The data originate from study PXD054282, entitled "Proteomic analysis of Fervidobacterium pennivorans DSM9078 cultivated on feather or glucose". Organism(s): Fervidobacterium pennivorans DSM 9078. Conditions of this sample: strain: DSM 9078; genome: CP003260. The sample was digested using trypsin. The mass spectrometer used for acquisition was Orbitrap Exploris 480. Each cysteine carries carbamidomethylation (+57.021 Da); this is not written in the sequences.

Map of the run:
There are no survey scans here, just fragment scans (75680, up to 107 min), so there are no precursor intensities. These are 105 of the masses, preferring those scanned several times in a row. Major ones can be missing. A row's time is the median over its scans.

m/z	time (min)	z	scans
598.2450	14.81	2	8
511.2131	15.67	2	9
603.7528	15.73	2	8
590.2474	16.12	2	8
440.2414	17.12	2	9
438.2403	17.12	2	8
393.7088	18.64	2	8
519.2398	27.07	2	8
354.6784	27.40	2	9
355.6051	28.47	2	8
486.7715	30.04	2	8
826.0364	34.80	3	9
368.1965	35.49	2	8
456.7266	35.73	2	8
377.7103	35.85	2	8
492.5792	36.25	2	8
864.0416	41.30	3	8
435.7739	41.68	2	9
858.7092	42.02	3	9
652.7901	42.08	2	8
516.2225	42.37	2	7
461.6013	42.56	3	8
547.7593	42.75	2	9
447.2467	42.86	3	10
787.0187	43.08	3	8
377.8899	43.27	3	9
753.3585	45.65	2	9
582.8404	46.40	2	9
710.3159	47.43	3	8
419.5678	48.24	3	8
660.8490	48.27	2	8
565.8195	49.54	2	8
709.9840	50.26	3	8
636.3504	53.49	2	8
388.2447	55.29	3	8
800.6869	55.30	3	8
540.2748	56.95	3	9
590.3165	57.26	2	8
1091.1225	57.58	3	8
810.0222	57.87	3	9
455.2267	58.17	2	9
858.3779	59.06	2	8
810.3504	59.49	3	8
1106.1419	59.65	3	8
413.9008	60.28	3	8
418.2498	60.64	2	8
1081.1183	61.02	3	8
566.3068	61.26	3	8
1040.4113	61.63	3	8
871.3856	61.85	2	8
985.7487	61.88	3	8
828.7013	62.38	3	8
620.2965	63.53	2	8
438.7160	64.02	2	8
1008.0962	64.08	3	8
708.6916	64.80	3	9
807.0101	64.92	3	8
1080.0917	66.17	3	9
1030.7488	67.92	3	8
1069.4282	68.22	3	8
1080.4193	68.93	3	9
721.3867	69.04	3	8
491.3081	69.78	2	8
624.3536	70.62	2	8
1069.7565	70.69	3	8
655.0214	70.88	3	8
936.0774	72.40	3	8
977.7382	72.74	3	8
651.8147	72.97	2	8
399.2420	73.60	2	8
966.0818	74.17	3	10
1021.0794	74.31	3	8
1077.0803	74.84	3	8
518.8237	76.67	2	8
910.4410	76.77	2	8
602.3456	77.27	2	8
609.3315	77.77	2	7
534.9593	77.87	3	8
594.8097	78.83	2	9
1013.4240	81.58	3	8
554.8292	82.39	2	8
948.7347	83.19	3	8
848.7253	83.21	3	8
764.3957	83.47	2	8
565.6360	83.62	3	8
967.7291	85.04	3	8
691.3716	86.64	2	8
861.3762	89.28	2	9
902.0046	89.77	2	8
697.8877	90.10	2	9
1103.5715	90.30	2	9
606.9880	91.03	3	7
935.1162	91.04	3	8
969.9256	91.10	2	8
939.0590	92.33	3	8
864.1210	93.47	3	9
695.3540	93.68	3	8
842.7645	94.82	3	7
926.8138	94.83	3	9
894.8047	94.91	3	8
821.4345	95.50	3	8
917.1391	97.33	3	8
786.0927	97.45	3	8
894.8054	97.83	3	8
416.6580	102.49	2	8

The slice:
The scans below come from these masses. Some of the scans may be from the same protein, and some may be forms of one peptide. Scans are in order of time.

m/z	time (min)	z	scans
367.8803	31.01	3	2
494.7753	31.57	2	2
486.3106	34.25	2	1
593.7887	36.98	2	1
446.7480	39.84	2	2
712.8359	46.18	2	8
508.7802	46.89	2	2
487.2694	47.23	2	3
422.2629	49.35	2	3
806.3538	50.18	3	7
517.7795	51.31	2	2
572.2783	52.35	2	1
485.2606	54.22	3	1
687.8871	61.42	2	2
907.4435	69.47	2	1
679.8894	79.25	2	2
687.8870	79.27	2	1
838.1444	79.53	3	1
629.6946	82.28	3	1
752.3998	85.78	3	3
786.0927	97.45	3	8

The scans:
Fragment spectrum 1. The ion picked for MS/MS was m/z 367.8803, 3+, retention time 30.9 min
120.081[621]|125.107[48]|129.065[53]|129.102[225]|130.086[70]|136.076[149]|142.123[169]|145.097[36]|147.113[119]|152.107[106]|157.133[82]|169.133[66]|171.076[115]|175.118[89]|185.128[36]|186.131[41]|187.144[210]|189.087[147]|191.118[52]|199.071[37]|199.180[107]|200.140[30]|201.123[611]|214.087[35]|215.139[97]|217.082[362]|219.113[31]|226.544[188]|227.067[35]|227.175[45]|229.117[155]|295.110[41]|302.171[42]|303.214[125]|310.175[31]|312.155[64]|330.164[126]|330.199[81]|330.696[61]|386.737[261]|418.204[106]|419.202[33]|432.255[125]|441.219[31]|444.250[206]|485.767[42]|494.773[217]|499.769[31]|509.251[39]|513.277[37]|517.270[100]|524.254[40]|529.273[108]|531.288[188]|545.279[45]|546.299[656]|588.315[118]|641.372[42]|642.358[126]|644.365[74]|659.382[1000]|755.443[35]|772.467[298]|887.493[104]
Best candidate: LTDILNERK (near certain)
Source protein: Nucleotide sugar dehydrogenase (Ferpe_0090, H9U9Q9)
Matched peaks: 147.113 y1, 303.214 y2, 432.255 y3, 546.299 y4, 659.382 y5, 772.467 y6, 386.737 y6++, 887.493 y7, 444.250 y7++, 494.773 y8++, 215.139 b2, 330.164 b3, 129.102 y1-H2O, 130.086 y1-NH3, 529.273 y4-NH3, 641.372 y5-H2O, 642.358 y5-NH3, 755.443 y6-NH3, 485.767 y8-H2O++, 312.155 b3-H2O, 187.144 a2, 302.171 a3, 189.087 internal TD-CO, 199.071 internal TD-H2O, 199.180 internal IL-CO, 201.123 internal DI-CO, 217.082 internal TD, 227.175 internal IL, 229.117 internal DI, 513.277 internal LNER

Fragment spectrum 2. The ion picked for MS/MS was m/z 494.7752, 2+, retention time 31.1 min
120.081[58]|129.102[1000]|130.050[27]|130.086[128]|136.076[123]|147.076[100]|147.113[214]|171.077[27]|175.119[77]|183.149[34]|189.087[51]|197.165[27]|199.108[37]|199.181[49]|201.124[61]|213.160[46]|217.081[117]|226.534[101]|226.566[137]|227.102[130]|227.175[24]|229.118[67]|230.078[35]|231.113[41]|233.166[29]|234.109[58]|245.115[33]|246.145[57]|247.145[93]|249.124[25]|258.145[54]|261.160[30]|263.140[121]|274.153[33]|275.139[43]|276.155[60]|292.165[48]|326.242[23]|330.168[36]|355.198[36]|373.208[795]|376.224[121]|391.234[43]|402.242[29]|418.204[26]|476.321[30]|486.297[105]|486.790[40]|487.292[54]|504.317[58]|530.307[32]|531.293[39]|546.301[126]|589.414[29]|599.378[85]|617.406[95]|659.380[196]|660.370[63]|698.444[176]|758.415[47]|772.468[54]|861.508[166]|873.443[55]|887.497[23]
Against scan 1, the neutral mass is about 113.08 Da lighter. Recurring here: scan 1's y1, y4, y5, y6 and y7. Moved by the same mass: that scan's b3 to 217.081 (b2 here).
Best candidate: TDILNERK (very likely)
Source protein: Nucleotide sugar dehydrogenase (Ferpe_0090, H9U9Q9)
Matched peaks: 147.113 y1, 546.301 y4, 659.380 y5, 772.468 y6, 887.497 y7, 217.081 b2, 330.168 b3, 129.102 y1-H2O, 130.086 y1-NH3, 189.087 a2

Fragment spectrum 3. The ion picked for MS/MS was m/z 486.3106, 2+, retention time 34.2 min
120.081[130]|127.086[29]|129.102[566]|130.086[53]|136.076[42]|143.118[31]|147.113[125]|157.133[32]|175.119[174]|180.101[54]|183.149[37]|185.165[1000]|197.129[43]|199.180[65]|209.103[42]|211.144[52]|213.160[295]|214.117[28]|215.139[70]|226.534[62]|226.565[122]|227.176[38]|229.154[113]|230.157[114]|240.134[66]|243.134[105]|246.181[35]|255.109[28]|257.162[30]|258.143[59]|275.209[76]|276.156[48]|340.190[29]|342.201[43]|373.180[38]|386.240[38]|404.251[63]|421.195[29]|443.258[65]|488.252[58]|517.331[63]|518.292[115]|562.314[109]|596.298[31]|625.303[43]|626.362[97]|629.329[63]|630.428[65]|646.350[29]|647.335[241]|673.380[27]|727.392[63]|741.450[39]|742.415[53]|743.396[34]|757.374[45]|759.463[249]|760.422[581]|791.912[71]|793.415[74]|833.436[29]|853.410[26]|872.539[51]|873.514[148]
Best candidate: VIEILEKK (near certain)
Source protein: Nucleotide sugar dehydrogenase (Ferpe_0090, H9U9Q9)
Matched peaks: 147.113 y1, 275.209 y2, 404.251 y3, 517.331 y4, 630.428 y5, 759.463 y6, 872.539 y7, 213.160 b2, 342.201 b3, 129.102 y1-H2O, 130.086 y1-NH3, 386.240 y3-H2O, 741.450 y6-H2O, 185.165 a2

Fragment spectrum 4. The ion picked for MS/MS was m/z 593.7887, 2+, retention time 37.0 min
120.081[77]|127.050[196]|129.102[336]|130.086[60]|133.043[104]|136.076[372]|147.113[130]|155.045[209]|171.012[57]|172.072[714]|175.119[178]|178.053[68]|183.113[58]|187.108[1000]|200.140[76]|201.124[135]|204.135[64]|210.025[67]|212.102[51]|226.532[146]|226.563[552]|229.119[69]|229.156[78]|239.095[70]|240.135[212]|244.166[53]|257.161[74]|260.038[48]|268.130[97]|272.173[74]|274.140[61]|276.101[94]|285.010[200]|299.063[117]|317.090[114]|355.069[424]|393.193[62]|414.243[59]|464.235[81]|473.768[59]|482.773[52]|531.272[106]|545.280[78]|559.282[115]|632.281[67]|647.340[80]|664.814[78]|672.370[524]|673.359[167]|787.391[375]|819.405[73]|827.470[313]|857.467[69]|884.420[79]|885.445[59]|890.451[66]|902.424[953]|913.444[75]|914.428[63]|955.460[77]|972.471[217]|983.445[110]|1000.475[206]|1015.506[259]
Best candidate: GNIDDLRESPA (near certain)
Source protein: Nucleotide sugar dehydrogenase (Ferpe_0090, H9U9Q9)
Matched peaks: 187.108 y2, 274.140 y3, 559.282 y5, 672.370 y6, 787.391 y7, 902.424 y8, 1015.506 y9, 172.072 b2, 913.444 b8, 1000.475 b9, 884.420 y8-H2O, 155.045 b2-NH3, 268.130 b3-NH3, 983.445 b9-NH3, 257.161 a3, 885.445 a8, 972.471 a9, 201.124 internal ID-CO, 229.119 internal ID

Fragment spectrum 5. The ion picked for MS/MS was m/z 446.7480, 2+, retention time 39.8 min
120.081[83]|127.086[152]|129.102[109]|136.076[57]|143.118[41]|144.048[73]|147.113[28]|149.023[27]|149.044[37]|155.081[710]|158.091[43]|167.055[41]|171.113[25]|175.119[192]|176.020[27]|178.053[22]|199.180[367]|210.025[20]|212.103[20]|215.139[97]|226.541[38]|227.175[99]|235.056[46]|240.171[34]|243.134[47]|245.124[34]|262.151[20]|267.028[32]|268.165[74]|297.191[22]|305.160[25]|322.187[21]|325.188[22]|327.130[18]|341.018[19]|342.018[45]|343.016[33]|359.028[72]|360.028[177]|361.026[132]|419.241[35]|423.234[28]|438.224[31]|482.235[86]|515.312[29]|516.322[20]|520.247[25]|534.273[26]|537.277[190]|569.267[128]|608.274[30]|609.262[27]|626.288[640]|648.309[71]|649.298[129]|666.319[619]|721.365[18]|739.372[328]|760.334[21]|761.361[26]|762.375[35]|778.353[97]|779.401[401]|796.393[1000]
Best candidate: ILENTFR (near certain)
Source protein: Nucleotide sugar dehydrogenase (Ferpe_0090, H9U9Q9)
Matched peaks: 175.119 y1, 322.187 y2, 423.234 y3, 537.277 y4, 666.319 y5, 779.401 y6, 227.175 b2, 158.091 y1-NH3, 305.160 y2-NH3, 520.247 y4-NH3, 648.309 y5-H2O, 649.298 y5-NH3, 762.375 y6-NH3, 199.180 a2, 120.081 immonium F

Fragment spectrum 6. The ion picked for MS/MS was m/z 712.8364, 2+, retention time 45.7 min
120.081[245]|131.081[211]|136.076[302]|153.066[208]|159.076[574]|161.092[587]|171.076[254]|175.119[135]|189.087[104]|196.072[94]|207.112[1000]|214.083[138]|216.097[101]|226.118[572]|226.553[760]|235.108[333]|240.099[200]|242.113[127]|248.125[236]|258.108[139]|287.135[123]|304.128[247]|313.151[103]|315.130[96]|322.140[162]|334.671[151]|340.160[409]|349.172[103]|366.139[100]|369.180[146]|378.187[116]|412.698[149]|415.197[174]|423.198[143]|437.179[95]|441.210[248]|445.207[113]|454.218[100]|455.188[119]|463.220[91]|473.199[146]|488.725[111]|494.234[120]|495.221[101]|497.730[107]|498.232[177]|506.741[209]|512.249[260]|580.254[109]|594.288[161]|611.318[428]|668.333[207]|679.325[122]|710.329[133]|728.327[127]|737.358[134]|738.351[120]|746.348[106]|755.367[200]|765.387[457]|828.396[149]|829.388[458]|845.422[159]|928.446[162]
Best candidate: unknown

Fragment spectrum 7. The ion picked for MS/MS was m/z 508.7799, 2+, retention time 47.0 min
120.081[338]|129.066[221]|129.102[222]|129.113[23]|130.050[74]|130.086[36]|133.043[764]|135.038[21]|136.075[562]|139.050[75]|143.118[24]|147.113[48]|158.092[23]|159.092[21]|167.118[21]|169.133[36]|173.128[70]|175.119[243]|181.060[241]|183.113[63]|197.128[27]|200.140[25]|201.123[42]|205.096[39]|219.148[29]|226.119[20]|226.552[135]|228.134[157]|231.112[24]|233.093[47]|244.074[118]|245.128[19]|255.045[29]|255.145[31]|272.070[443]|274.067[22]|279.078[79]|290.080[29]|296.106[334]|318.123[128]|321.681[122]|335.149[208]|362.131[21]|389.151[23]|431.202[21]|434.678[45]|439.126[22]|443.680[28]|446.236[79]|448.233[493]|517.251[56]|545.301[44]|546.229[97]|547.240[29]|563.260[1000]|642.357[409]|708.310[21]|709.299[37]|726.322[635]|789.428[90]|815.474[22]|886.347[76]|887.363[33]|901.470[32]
Best candidate: AGVFPVSSPR (near certain)
Source protein: Nucleotide sugar dehydrogenase (Ferpe_0090, H9U9Q9)
Matched peaks: 175.119 y1, 446.236 y4, 545.301 y5, 642.357 y6, 321.681 y6++, 789.428 y7, 129.066 b2, 228.134 b3, 158.092 y1-NH3, 255.145 y2-NH3, 200.140 a3, 120.081 immonium F, 129.113 immonium R

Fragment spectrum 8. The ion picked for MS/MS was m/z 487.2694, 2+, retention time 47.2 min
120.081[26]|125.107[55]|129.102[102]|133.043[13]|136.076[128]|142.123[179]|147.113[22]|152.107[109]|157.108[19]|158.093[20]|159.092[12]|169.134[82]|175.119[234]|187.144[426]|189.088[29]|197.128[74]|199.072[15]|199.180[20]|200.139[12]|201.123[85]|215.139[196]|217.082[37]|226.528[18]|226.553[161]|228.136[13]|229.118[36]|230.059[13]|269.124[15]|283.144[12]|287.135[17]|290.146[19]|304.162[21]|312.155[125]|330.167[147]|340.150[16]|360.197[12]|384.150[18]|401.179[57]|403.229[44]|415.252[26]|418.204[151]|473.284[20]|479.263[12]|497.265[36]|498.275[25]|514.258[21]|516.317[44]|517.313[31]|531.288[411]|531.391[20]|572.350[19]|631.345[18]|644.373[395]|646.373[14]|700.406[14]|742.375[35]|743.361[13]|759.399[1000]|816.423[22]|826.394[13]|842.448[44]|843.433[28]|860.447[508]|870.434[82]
Compared with scan 1, the neutral mass is about 128.09 Da lighter. Shared peaks include that scan's b2 and b3. Moved by the same mass: scan 1's y2 to 175.119 (y1 here), y3 to 304.162 (y2 here), y4 to 418.204 (y3 here), y5 to 531.288 (y4 here), y6 to 644.373 (y5 here).
Best candidate: LTDILNER (near certain)
Source protein: Nucleotide sugar dehydrogenase (Ferpe_0090, H9U9Q9)
Matched peaks: 175.119 y1, 304.162 y2, 418.204 y3, 531.288 y4, 644.373 y5, 759.399 y6, 860.447 y7, 215.139 b2, 330.167 b3, 157.108 y1-H2O, 158.093 y1-NH3, 287.135 y2-NH3, 401.179 y3-NH3, 514.258 y4-NH3, 742.375 y6-NH3, 197.128 b2-H2O, 312.155 b3-H2O, 187.144 a2, 189.088 internal TD-CO, 199.072 internal TD-H2O, 200.139 internal LN-CO, 201.123 internal DI-CO, 217.082 internal TD, 228.136 internal LN, 229.118 internal DI

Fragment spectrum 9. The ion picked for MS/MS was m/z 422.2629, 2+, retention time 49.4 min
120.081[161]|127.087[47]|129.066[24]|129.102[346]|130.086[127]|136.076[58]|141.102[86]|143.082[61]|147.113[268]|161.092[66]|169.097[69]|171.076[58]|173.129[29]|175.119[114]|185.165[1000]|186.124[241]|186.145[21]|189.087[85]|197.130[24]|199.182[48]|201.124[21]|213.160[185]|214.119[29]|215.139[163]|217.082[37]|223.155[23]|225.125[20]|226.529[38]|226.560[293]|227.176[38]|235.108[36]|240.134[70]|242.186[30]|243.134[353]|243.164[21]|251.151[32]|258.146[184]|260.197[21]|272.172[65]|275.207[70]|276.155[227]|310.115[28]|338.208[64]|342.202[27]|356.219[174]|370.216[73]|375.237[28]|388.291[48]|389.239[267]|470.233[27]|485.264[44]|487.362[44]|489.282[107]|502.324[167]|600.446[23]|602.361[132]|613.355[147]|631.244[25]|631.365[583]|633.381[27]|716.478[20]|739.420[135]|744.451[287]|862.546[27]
Best candidate: VIEILEK (toss-up); alternatively VIELIEK (toss-up)
These differ only by I and L, which have the same mass.
Source protein: Nucleotide sugar dehydrogenase (Ferpe_0090, H9U9Q9)
Matched peaks under the best match: 147.113 y1, 276.155 y2, 389.239 y3, 502.324 y4, 631.365 y5, 744.451 y6, 213.160 b2, 342.202 b3, 129.102 y1-H2O, 130.086 y1-NH3, 258.146 y2-H2O, 613.355 y5-H2O, 185.165 a2, 199.182 internal IL-CO, 215.139 internal IE-CO, 225.125 internal IE-H2O, 227.176 internal IL, 243.134 internal IE, 338.208 internal IEI-H2O, 356.219 internal IEI, 485.264 internal EILE

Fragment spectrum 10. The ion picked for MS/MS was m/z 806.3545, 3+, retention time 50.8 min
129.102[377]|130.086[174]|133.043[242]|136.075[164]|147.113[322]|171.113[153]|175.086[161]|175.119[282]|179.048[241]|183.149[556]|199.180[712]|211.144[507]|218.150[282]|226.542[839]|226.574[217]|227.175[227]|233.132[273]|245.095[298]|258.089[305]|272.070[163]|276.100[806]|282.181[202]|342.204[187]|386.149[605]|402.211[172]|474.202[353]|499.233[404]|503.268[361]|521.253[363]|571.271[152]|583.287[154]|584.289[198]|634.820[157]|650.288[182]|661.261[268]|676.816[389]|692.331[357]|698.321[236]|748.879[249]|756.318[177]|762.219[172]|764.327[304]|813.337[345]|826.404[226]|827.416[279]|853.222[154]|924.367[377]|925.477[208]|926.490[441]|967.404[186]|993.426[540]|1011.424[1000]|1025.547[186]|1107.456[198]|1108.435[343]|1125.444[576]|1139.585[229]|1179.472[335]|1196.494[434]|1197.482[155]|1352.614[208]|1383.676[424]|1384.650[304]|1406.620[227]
Best candidate: unknown

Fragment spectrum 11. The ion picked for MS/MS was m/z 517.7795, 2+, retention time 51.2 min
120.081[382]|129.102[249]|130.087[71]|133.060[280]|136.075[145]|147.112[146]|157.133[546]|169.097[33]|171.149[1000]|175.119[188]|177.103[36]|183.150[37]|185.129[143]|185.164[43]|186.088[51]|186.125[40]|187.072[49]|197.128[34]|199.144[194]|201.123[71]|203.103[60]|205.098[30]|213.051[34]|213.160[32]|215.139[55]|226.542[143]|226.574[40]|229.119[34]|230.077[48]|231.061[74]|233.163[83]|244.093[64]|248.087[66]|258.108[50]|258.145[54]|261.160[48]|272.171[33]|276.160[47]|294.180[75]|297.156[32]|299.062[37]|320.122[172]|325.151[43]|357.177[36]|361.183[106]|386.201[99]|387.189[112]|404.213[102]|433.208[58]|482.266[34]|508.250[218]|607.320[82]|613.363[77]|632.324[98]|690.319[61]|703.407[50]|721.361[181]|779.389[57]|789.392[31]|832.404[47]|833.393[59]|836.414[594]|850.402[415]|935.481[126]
Best candidate: VVGFDIQEK (near certain)
Source protein: Nucleotide sugar dehydrogenase (Ferpe_0090, H9U9Q9)
Matched peaks: 147.112 y1, 404.213 y3, 632.324 y5, 779.389 y6, 836.414 y7, 935.481 y8, 199.144 b2, 129.102 y1-H2O, 130.087 y1-NH3, 258.145 y2-H2O, 386.201 y3-H2O, 387.189 y3-NH3, 171.149 a2, 320.122 internal GFD, 357.177 internal DIQ, 433.208 internal GFDI, 120.081 immonium F
Likely interfering peptide: AIENVFGER (2+, m/z 517.77): 175.119 y1, 185.129 b2, 361.183 y3, 508.250 y4, 607.320 y5, 721.361 y6, 850.402 y7

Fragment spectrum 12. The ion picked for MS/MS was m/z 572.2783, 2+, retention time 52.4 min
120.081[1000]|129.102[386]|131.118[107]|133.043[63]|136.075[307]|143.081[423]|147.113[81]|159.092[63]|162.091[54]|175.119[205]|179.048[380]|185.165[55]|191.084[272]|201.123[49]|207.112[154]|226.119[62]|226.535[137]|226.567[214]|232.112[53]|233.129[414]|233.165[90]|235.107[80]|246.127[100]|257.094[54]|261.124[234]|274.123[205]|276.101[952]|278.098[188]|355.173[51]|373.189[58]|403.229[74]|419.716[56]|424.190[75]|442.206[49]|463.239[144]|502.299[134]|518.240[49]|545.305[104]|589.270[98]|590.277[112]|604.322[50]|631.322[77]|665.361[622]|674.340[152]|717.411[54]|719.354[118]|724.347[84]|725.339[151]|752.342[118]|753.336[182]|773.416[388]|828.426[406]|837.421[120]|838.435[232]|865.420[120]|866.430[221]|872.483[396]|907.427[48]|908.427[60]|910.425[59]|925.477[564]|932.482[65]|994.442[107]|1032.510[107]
Best candidate: SMPYYVVER (near certain)
Source protein: Nucleotide sugar dehydrogenase (Ferpe_0090, H9U9Q9)
Matched peaks: 175.119 y1, 403.229 y3, 502.299 y4, 665.361 y5, 828.426 y6, 925.477 y7, 463.239 y7++, 191.084 a2, 136.075 immonium Y

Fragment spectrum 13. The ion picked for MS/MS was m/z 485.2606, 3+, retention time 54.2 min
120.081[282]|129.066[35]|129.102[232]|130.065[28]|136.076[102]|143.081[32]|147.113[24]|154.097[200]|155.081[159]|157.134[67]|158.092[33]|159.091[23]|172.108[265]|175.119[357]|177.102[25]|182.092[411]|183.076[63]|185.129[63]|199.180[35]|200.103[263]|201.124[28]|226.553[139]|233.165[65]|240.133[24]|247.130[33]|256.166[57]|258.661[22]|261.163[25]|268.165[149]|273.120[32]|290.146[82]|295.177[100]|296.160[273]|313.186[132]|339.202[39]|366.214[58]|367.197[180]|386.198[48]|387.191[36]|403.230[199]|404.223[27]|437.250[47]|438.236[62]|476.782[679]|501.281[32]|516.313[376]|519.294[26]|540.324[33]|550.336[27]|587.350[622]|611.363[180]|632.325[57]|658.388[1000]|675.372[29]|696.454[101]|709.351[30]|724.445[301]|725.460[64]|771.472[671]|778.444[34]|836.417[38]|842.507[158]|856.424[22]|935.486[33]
Relative to scan 11, this peptide measures about 419.22 Da heavier. Recurring here: that scan's y1, y5, y7 and y8.
Best candidate: AGYKVVGFDIQEK (very likely)
Source protein: Nucleotide sugar dehydrogenase (Ferpe_0090, H9U9Q9)
Matched peaks: 147.113 y1, 632.325 y5, 836.417 y7, 935.486 y8, 129.066 b2, 519.294 b5, 129.102 y1-H2O, 387.191 y3-NH3, 501.281 b5-H2O, 120.081 immonium F, 136.076 immonium Y
Likely interfering peptide: QAIAALIDR (2+, m/z 485.79): 175.119 y1, 200.103 b2, 290.146 y2, 313.186 b3, 403.230 y3, 516.313 y4, 587.350 y5, 658.388 y6, 771.472 y7, 842.507 y8

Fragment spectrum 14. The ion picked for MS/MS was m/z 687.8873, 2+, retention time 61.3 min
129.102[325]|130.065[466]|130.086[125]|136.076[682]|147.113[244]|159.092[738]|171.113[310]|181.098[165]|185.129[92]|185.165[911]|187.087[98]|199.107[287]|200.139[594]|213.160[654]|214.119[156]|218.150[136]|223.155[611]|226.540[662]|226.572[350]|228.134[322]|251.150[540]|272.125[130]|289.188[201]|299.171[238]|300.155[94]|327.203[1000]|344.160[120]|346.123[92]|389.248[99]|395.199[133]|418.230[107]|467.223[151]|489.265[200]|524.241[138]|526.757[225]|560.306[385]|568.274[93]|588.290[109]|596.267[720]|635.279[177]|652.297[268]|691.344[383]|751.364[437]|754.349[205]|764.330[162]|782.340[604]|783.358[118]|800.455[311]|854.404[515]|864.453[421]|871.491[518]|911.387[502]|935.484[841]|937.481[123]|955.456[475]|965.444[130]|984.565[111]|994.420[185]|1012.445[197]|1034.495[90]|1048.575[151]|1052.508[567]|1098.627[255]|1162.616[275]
Best candidate: LVNIALVQEM[Oxidation]TK (near certain)
Source protein: Nucleotide sugar dehydrogenase (Ferpe_0090, H9U9Q9)
Matched peaks: 147.113 y1, 395.199 y3, 524.241 y4, 652.297 y5, 751.364 y6, 864.453 y7, 935.484 y8, 1048.575 y9, 1162.616 y10, 213.160 b2, 327.203 b3, 129.102 y1-H2O, 130.086 y1-NH3, 635.279 y5-NH3, 800.455 y7-CH4SO, 871.491 y8-CH4SO, 185.165 a2, 299.171 internal NIA
Likely interfering peptide: HISEEWETPTYMAAEAAK (3+, m/z 688.65): 218.150 y2, 251.150 b2, 289.188 y3, 418.230 y4, 467.223 b4, 489.265 y5, 560.306 y6, 596.267 b5, 691.344 y7, 854.404 y8, 911.387 b7, 955.456 y9, 1012.445 b8, 1052.508 y10

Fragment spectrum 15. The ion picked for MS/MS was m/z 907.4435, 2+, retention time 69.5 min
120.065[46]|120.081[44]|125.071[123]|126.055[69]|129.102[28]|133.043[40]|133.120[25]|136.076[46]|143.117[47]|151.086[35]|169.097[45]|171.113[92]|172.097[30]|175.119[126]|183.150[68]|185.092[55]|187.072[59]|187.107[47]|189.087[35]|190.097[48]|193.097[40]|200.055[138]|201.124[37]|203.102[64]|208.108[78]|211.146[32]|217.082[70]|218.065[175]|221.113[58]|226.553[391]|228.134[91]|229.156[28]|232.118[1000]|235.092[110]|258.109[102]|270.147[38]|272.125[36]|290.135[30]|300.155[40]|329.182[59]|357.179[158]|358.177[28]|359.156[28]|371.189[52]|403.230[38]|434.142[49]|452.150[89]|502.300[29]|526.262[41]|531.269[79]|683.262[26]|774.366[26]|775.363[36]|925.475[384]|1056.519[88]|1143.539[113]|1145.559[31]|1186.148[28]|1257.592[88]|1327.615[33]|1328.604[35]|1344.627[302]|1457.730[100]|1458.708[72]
Compared with scan 12, this peptide measures about 670.33 Da heavier. Recurring here: that scan's y1, y3, y4 and y7.
Best candidate: VAGEISNSMPYYVVER (near certain)
Source protein: Nucleotide sugar dehydrogenase (Ferpe_0090, H9U9Q9)
Matched peaks: 175.119 y1, 403.230 y3, 502.300 y4, 925.475 y7, 1056.519 y8, 1257.592 y10, 1344.627 y11, 171.113 b2, 228.134 b3, 357.179 b4, 143.117 a2, 329.182 a4, 258.109 internal AGE, 300.155 internal GEI, 136.076 immonium Y

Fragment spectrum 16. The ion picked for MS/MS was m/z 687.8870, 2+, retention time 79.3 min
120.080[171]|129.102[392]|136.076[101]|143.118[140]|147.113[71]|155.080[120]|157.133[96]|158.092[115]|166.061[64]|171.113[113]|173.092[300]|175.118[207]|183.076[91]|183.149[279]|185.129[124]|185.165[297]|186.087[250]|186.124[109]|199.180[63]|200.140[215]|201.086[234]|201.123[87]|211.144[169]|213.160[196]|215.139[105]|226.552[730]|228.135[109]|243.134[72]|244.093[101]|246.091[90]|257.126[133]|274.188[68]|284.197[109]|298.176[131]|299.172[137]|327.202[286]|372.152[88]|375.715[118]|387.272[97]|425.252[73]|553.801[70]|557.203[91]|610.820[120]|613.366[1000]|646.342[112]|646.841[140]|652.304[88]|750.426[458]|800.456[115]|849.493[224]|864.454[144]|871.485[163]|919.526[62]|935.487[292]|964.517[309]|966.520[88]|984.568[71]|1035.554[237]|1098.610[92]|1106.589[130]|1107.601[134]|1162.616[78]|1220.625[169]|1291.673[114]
The same precursor as scan 14, but 18 min later. Shared peaks include that scan's b2, b3, y1, y5, y7, y8 and y10.
Best candidate: LVNIALVQEM[Oxidation]TK (very likely)
Source protein: Nucleotide sugar dehydrogenase (Ferpe_0090, H9U9Q9)
Matched peaks: 147.113 y1, 652.304 y5, 864.454 y7, 935.487 y8, 1162.616 y10, 213.160 b2, 327.202 b3, 129.102 y1-H2O, 800.456 y7-CH4SO, 871.485 y8-CH4SO, 984.568 y9-CH4SO, 1098.610 y10-CH4SO, 185.165 a2

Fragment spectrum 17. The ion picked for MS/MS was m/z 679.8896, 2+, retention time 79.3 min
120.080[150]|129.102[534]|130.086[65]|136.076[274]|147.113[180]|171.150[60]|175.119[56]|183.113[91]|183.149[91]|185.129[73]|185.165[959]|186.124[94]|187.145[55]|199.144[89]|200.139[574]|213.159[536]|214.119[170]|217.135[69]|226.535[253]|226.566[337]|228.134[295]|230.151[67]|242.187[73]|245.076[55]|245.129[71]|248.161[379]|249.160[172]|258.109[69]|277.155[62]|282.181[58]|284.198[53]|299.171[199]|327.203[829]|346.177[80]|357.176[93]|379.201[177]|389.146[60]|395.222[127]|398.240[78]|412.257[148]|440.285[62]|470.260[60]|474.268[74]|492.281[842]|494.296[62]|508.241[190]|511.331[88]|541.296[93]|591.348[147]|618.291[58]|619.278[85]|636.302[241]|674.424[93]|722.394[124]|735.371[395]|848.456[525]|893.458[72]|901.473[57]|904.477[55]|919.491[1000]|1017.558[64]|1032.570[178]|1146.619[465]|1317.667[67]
Against scan 16, this peptide measures about 15.99 Da lighter. Recurring here: scan 16's b2, b3 and y1. Moved by the same mass: that scan's y5 to 636.302, y7 to 848.456, y8 to 919.491, y10 to 1146.619.
Best candidate: LVNIALVQEMTK (near certain)
Source protein: Nucleotide sugar dehydrogenase (Ferpe_0090, H9U9Q9)
Matched peaks: 147.113 y1, 248.161 y2, 379.201 y3, 508.241 y4, 636.302 y5, 735.371 y6, 848.456 y7, 919.491 y8, 1032.570 y9, 1146.619 y10, 213.159 b2, 327.203 b3, 440.285 b4, 129.102 y1-H2O, 130.086 y1-NH3, 230.151 y2-H2O, 618.291 y5-H2O, 619.278 y5-NH3, 901.473 y8-H2O, 494.296 b5-NH3, 185.165 a2, 185.129 internal IA, 186.124 internal VN-CO, 200.139 internal NI-CO, 214.119 internal VN, 228.134 internal NI, 258.109 internal QE, 284.198 internal ALV, 299.171 internal NIA, 357.176 internal VQE, 389.146 internal QEM, 398.240 internal VNIA, 412.257 internal NIAL, 470.260 internal LVQE
Likely interfering peptide: IKVGIYIDDEGNMVPFTK (3+, m/z 680.35): 242.187 b2, 492.281 y4, 591.348 y5, 674.424 b6, 722.394 y6, 893.458 y8, 1017.558 b9, 1317.667 b12

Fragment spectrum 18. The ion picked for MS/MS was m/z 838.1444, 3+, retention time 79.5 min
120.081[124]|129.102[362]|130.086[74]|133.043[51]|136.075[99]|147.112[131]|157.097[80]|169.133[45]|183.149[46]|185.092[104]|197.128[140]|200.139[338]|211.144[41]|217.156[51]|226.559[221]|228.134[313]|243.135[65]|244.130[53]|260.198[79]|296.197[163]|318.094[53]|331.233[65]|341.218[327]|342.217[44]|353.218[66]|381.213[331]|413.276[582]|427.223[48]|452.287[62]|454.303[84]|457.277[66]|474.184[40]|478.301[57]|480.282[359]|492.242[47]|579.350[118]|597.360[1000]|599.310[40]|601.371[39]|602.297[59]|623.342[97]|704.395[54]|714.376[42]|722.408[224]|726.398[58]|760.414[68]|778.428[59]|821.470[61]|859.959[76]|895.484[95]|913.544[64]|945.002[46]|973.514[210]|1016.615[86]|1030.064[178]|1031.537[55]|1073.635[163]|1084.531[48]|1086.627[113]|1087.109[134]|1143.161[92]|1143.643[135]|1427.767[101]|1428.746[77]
Best candidate: NILLLGVAYKGNIDDLRESPALK (near certain)
Source protein: Nucleotide sugar dehydrogenase (Ferpe_0090, H9U9Q9)
Matched peaks: 147.112 y1, 260.198 y2, 331.233 y3, 913.544 y8, 457.277 y8++, 1427.767 y13, 714.376 y13++, 778.428 y14++, 859.959 y15++, 895.484 y16++, 945.002 y17++, 973.514 y18++, 1030.064 y19++, 1143.161 y21++, 228.134 b2, 341.218 b3, 454.303 b4, 129.102 y1-H2O, 130.086 y1-NH3, 200.139 a2, 136.075 immonium Y

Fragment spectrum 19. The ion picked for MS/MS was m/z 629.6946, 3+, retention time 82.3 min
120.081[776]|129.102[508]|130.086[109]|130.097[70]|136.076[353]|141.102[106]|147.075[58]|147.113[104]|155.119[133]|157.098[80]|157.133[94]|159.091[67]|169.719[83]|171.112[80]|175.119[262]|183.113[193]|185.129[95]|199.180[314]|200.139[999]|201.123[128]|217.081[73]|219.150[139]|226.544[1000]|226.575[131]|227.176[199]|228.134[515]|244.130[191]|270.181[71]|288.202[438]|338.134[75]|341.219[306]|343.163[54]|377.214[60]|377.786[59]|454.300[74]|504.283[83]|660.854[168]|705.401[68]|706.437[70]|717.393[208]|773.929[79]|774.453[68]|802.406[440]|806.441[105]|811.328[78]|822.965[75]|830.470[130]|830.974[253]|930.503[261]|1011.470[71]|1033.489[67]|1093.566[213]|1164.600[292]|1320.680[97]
Relative to scan 18, the neutral mass is about 625.35 Da lighter. Recurring here: that scan's b2, b3 and b4. Shifted by that mass, divided by the ion's charge: scan 18's y8 to 288.202 (y2 here), y13 to 802.406 (y7 here), y18++ to 660.854 (y12++ here), y19++ to 717.393 (y13++ here), y21++ to 830.470 (y15++ here).
Best candidate: NILLLGVAYKGNIDDLR (near certain)
Source protein: Nucleotide sugar dehydrogenase (Ferpe_0090, H9U9Q9)
Matched peaks: 175.119 y1, 288.202 y2, 802.406 y7, 930.503 y8, 1093.566 y9, 1164.600 y10, 1320.680 y12, 660.854 y12++, 717.393 y13++, 773.929 y14++, 830.470 y15++, 228.134 b2, 341.219 b3, 454.300 b4, 706.437 b7-NH3, 200.139 a2, 129.102 internal GV-CO, 157.098 internal GV, 171.112 internal LG, 199.180 internal IL-CO, 227.176 internal IL, 270.181 internal LGV, 343.163 internal NID, 136.076 immonium Y, 830.974 y15++ 13C

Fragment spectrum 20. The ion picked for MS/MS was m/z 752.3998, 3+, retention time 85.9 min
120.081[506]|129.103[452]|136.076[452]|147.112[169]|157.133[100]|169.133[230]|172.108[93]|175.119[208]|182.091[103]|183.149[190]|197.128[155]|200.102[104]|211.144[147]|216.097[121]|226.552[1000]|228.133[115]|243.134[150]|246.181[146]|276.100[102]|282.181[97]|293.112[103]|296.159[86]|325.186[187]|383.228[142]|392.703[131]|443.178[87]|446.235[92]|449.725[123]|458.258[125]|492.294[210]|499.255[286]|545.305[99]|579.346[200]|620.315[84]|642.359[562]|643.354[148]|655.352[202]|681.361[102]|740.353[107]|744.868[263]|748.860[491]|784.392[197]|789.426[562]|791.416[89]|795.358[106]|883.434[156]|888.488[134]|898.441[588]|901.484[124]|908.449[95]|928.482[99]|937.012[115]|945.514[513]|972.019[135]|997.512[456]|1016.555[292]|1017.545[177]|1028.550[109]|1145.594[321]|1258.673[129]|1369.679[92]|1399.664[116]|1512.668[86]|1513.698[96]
Compared with scan 7, this peptide measures about 1238.63 Da heavier. Recurring here: scan 7's y1, y4, y5, y6 and y7.
Best candidate: HAVALYENVLEAGVFPVSSPR (near certain)
Source protein: Nucleotide sugar dehydrogenase (Ferpe_0090, H9U9Q9)
Matched peaks: 175.119 y1, 446.235 y4, 545.305 y5, 642.359 y6, 789.426 y7, 888.488 y8, 945.514 y9, 1016.555 y10, 1145.594 y11, 1258.673 y12, 492.294 b5, 655.352 b6, 784.392 b7, 392.703 b7++, 898.441 b8, 449.725 b8++, 997.512 b9, 499.255 b9++, 620.315 b11++, 928.482 y9-NH3, 169.133 internal PV-CO, 197.128 internal PV, 228.133 internal AGV, 243.134 internal LE, 293.112 internal YE, 120.081 immonium F, 136.076 immonium Y

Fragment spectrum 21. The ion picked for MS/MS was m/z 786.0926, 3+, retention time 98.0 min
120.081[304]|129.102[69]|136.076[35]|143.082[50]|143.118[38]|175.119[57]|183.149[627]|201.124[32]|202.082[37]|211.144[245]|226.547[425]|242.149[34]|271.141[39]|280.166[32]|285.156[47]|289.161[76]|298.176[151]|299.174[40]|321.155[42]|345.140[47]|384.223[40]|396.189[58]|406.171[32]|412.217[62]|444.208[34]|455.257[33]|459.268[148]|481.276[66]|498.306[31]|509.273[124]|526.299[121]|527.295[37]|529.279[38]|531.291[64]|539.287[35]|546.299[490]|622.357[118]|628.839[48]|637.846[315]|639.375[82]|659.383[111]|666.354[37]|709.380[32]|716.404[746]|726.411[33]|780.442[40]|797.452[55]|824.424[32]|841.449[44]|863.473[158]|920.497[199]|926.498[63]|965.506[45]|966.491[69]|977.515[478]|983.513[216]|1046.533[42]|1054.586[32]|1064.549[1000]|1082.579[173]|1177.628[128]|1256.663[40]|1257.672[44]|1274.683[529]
Best candidate: not identified

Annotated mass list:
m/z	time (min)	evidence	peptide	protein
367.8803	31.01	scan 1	LTDILNERK	Nucleotide sugar dehydrogenase (H9U9Q9)
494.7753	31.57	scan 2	TDILNERK	Nucleotide sugar dehydrogenase (H9U9Q9)
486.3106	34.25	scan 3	VIEILEKK	Nucleotide sugar dehydrogenase (H9U9Q9)
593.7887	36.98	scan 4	GNIDDLRESPA	Nucleotide sugar dehydrogenase (H9U9Q9)
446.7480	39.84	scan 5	ILENTFR	Nucleotide sugar dehydrogenase (H9U9Q9)
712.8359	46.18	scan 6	unassigned	-
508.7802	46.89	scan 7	AGVFPVSSPR	Nucleotide sugar dehydrogenase (H9U9Q9)
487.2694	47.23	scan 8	LTDILNER	Nucleotide sugar dehydrogenase (H9U9Q9)
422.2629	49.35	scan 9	VIEILEK (I or L uncertain)	Nucleotide sugar dehydrogenase (H9U9Q9)
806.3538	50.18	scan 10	unassigned	-
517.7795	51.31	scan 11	VVGFDIQEK	Nucleotide sugar dehydrogenase (H9U9Q9)
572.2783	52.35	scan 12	SMPYYVVER	Nucleotide sugar dehydrogenase (H9U9Q9)
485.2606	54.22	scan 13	AGYKVVGFDIQEK	Nucleotide sugar dehydrogenase (H9U9Q9)
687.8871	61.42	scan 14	LVNIALVQEM[Oxidation]TK	Nucleotide sugar dehydrogenase (H9U9Q9)
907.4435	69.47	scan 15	VAGEISNSMPYYVVER	Nucleotide sugar dehydrogenase (H9U9Q9)
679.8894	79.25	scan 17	LVNIALVQEMTK	Nucleotide sugar dehydrogenase (H9U9Q9)
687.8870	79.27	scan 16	LVNIALVQEM[Oxidation]TK	Nucleotide sugar dehydrogenase (H9U9Q9)
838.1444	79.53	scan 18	NILLLGVAYKGNIDDLRESPALK	Nucleotide sugar dehydrogenase (H9U9Q9)
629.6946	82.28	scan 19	NILLLGVAYKGNIDDLR	Nucleotide sugar dehydrogenase (H9U9Q9)
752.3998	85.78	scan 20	HAVALYENVLEAGVFPVSSPR	Nucleotide sugar dehydrogenase (H9U9Q9)
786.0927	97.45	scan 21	unassigned	-

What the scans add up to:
- Scans 1, 2, 3, 4, 5, 7, 8, 9, 11, 12, 13, 14, 15, 16, 17, 18, 19 and 20: 16 peptides of Nucleotide sugar dehydrogenase (Ferpe_0090, H9U9Q9). These scans cover residues 33-45, 190-210, 217-235, 295-319 and 326-356 of its 432 residues.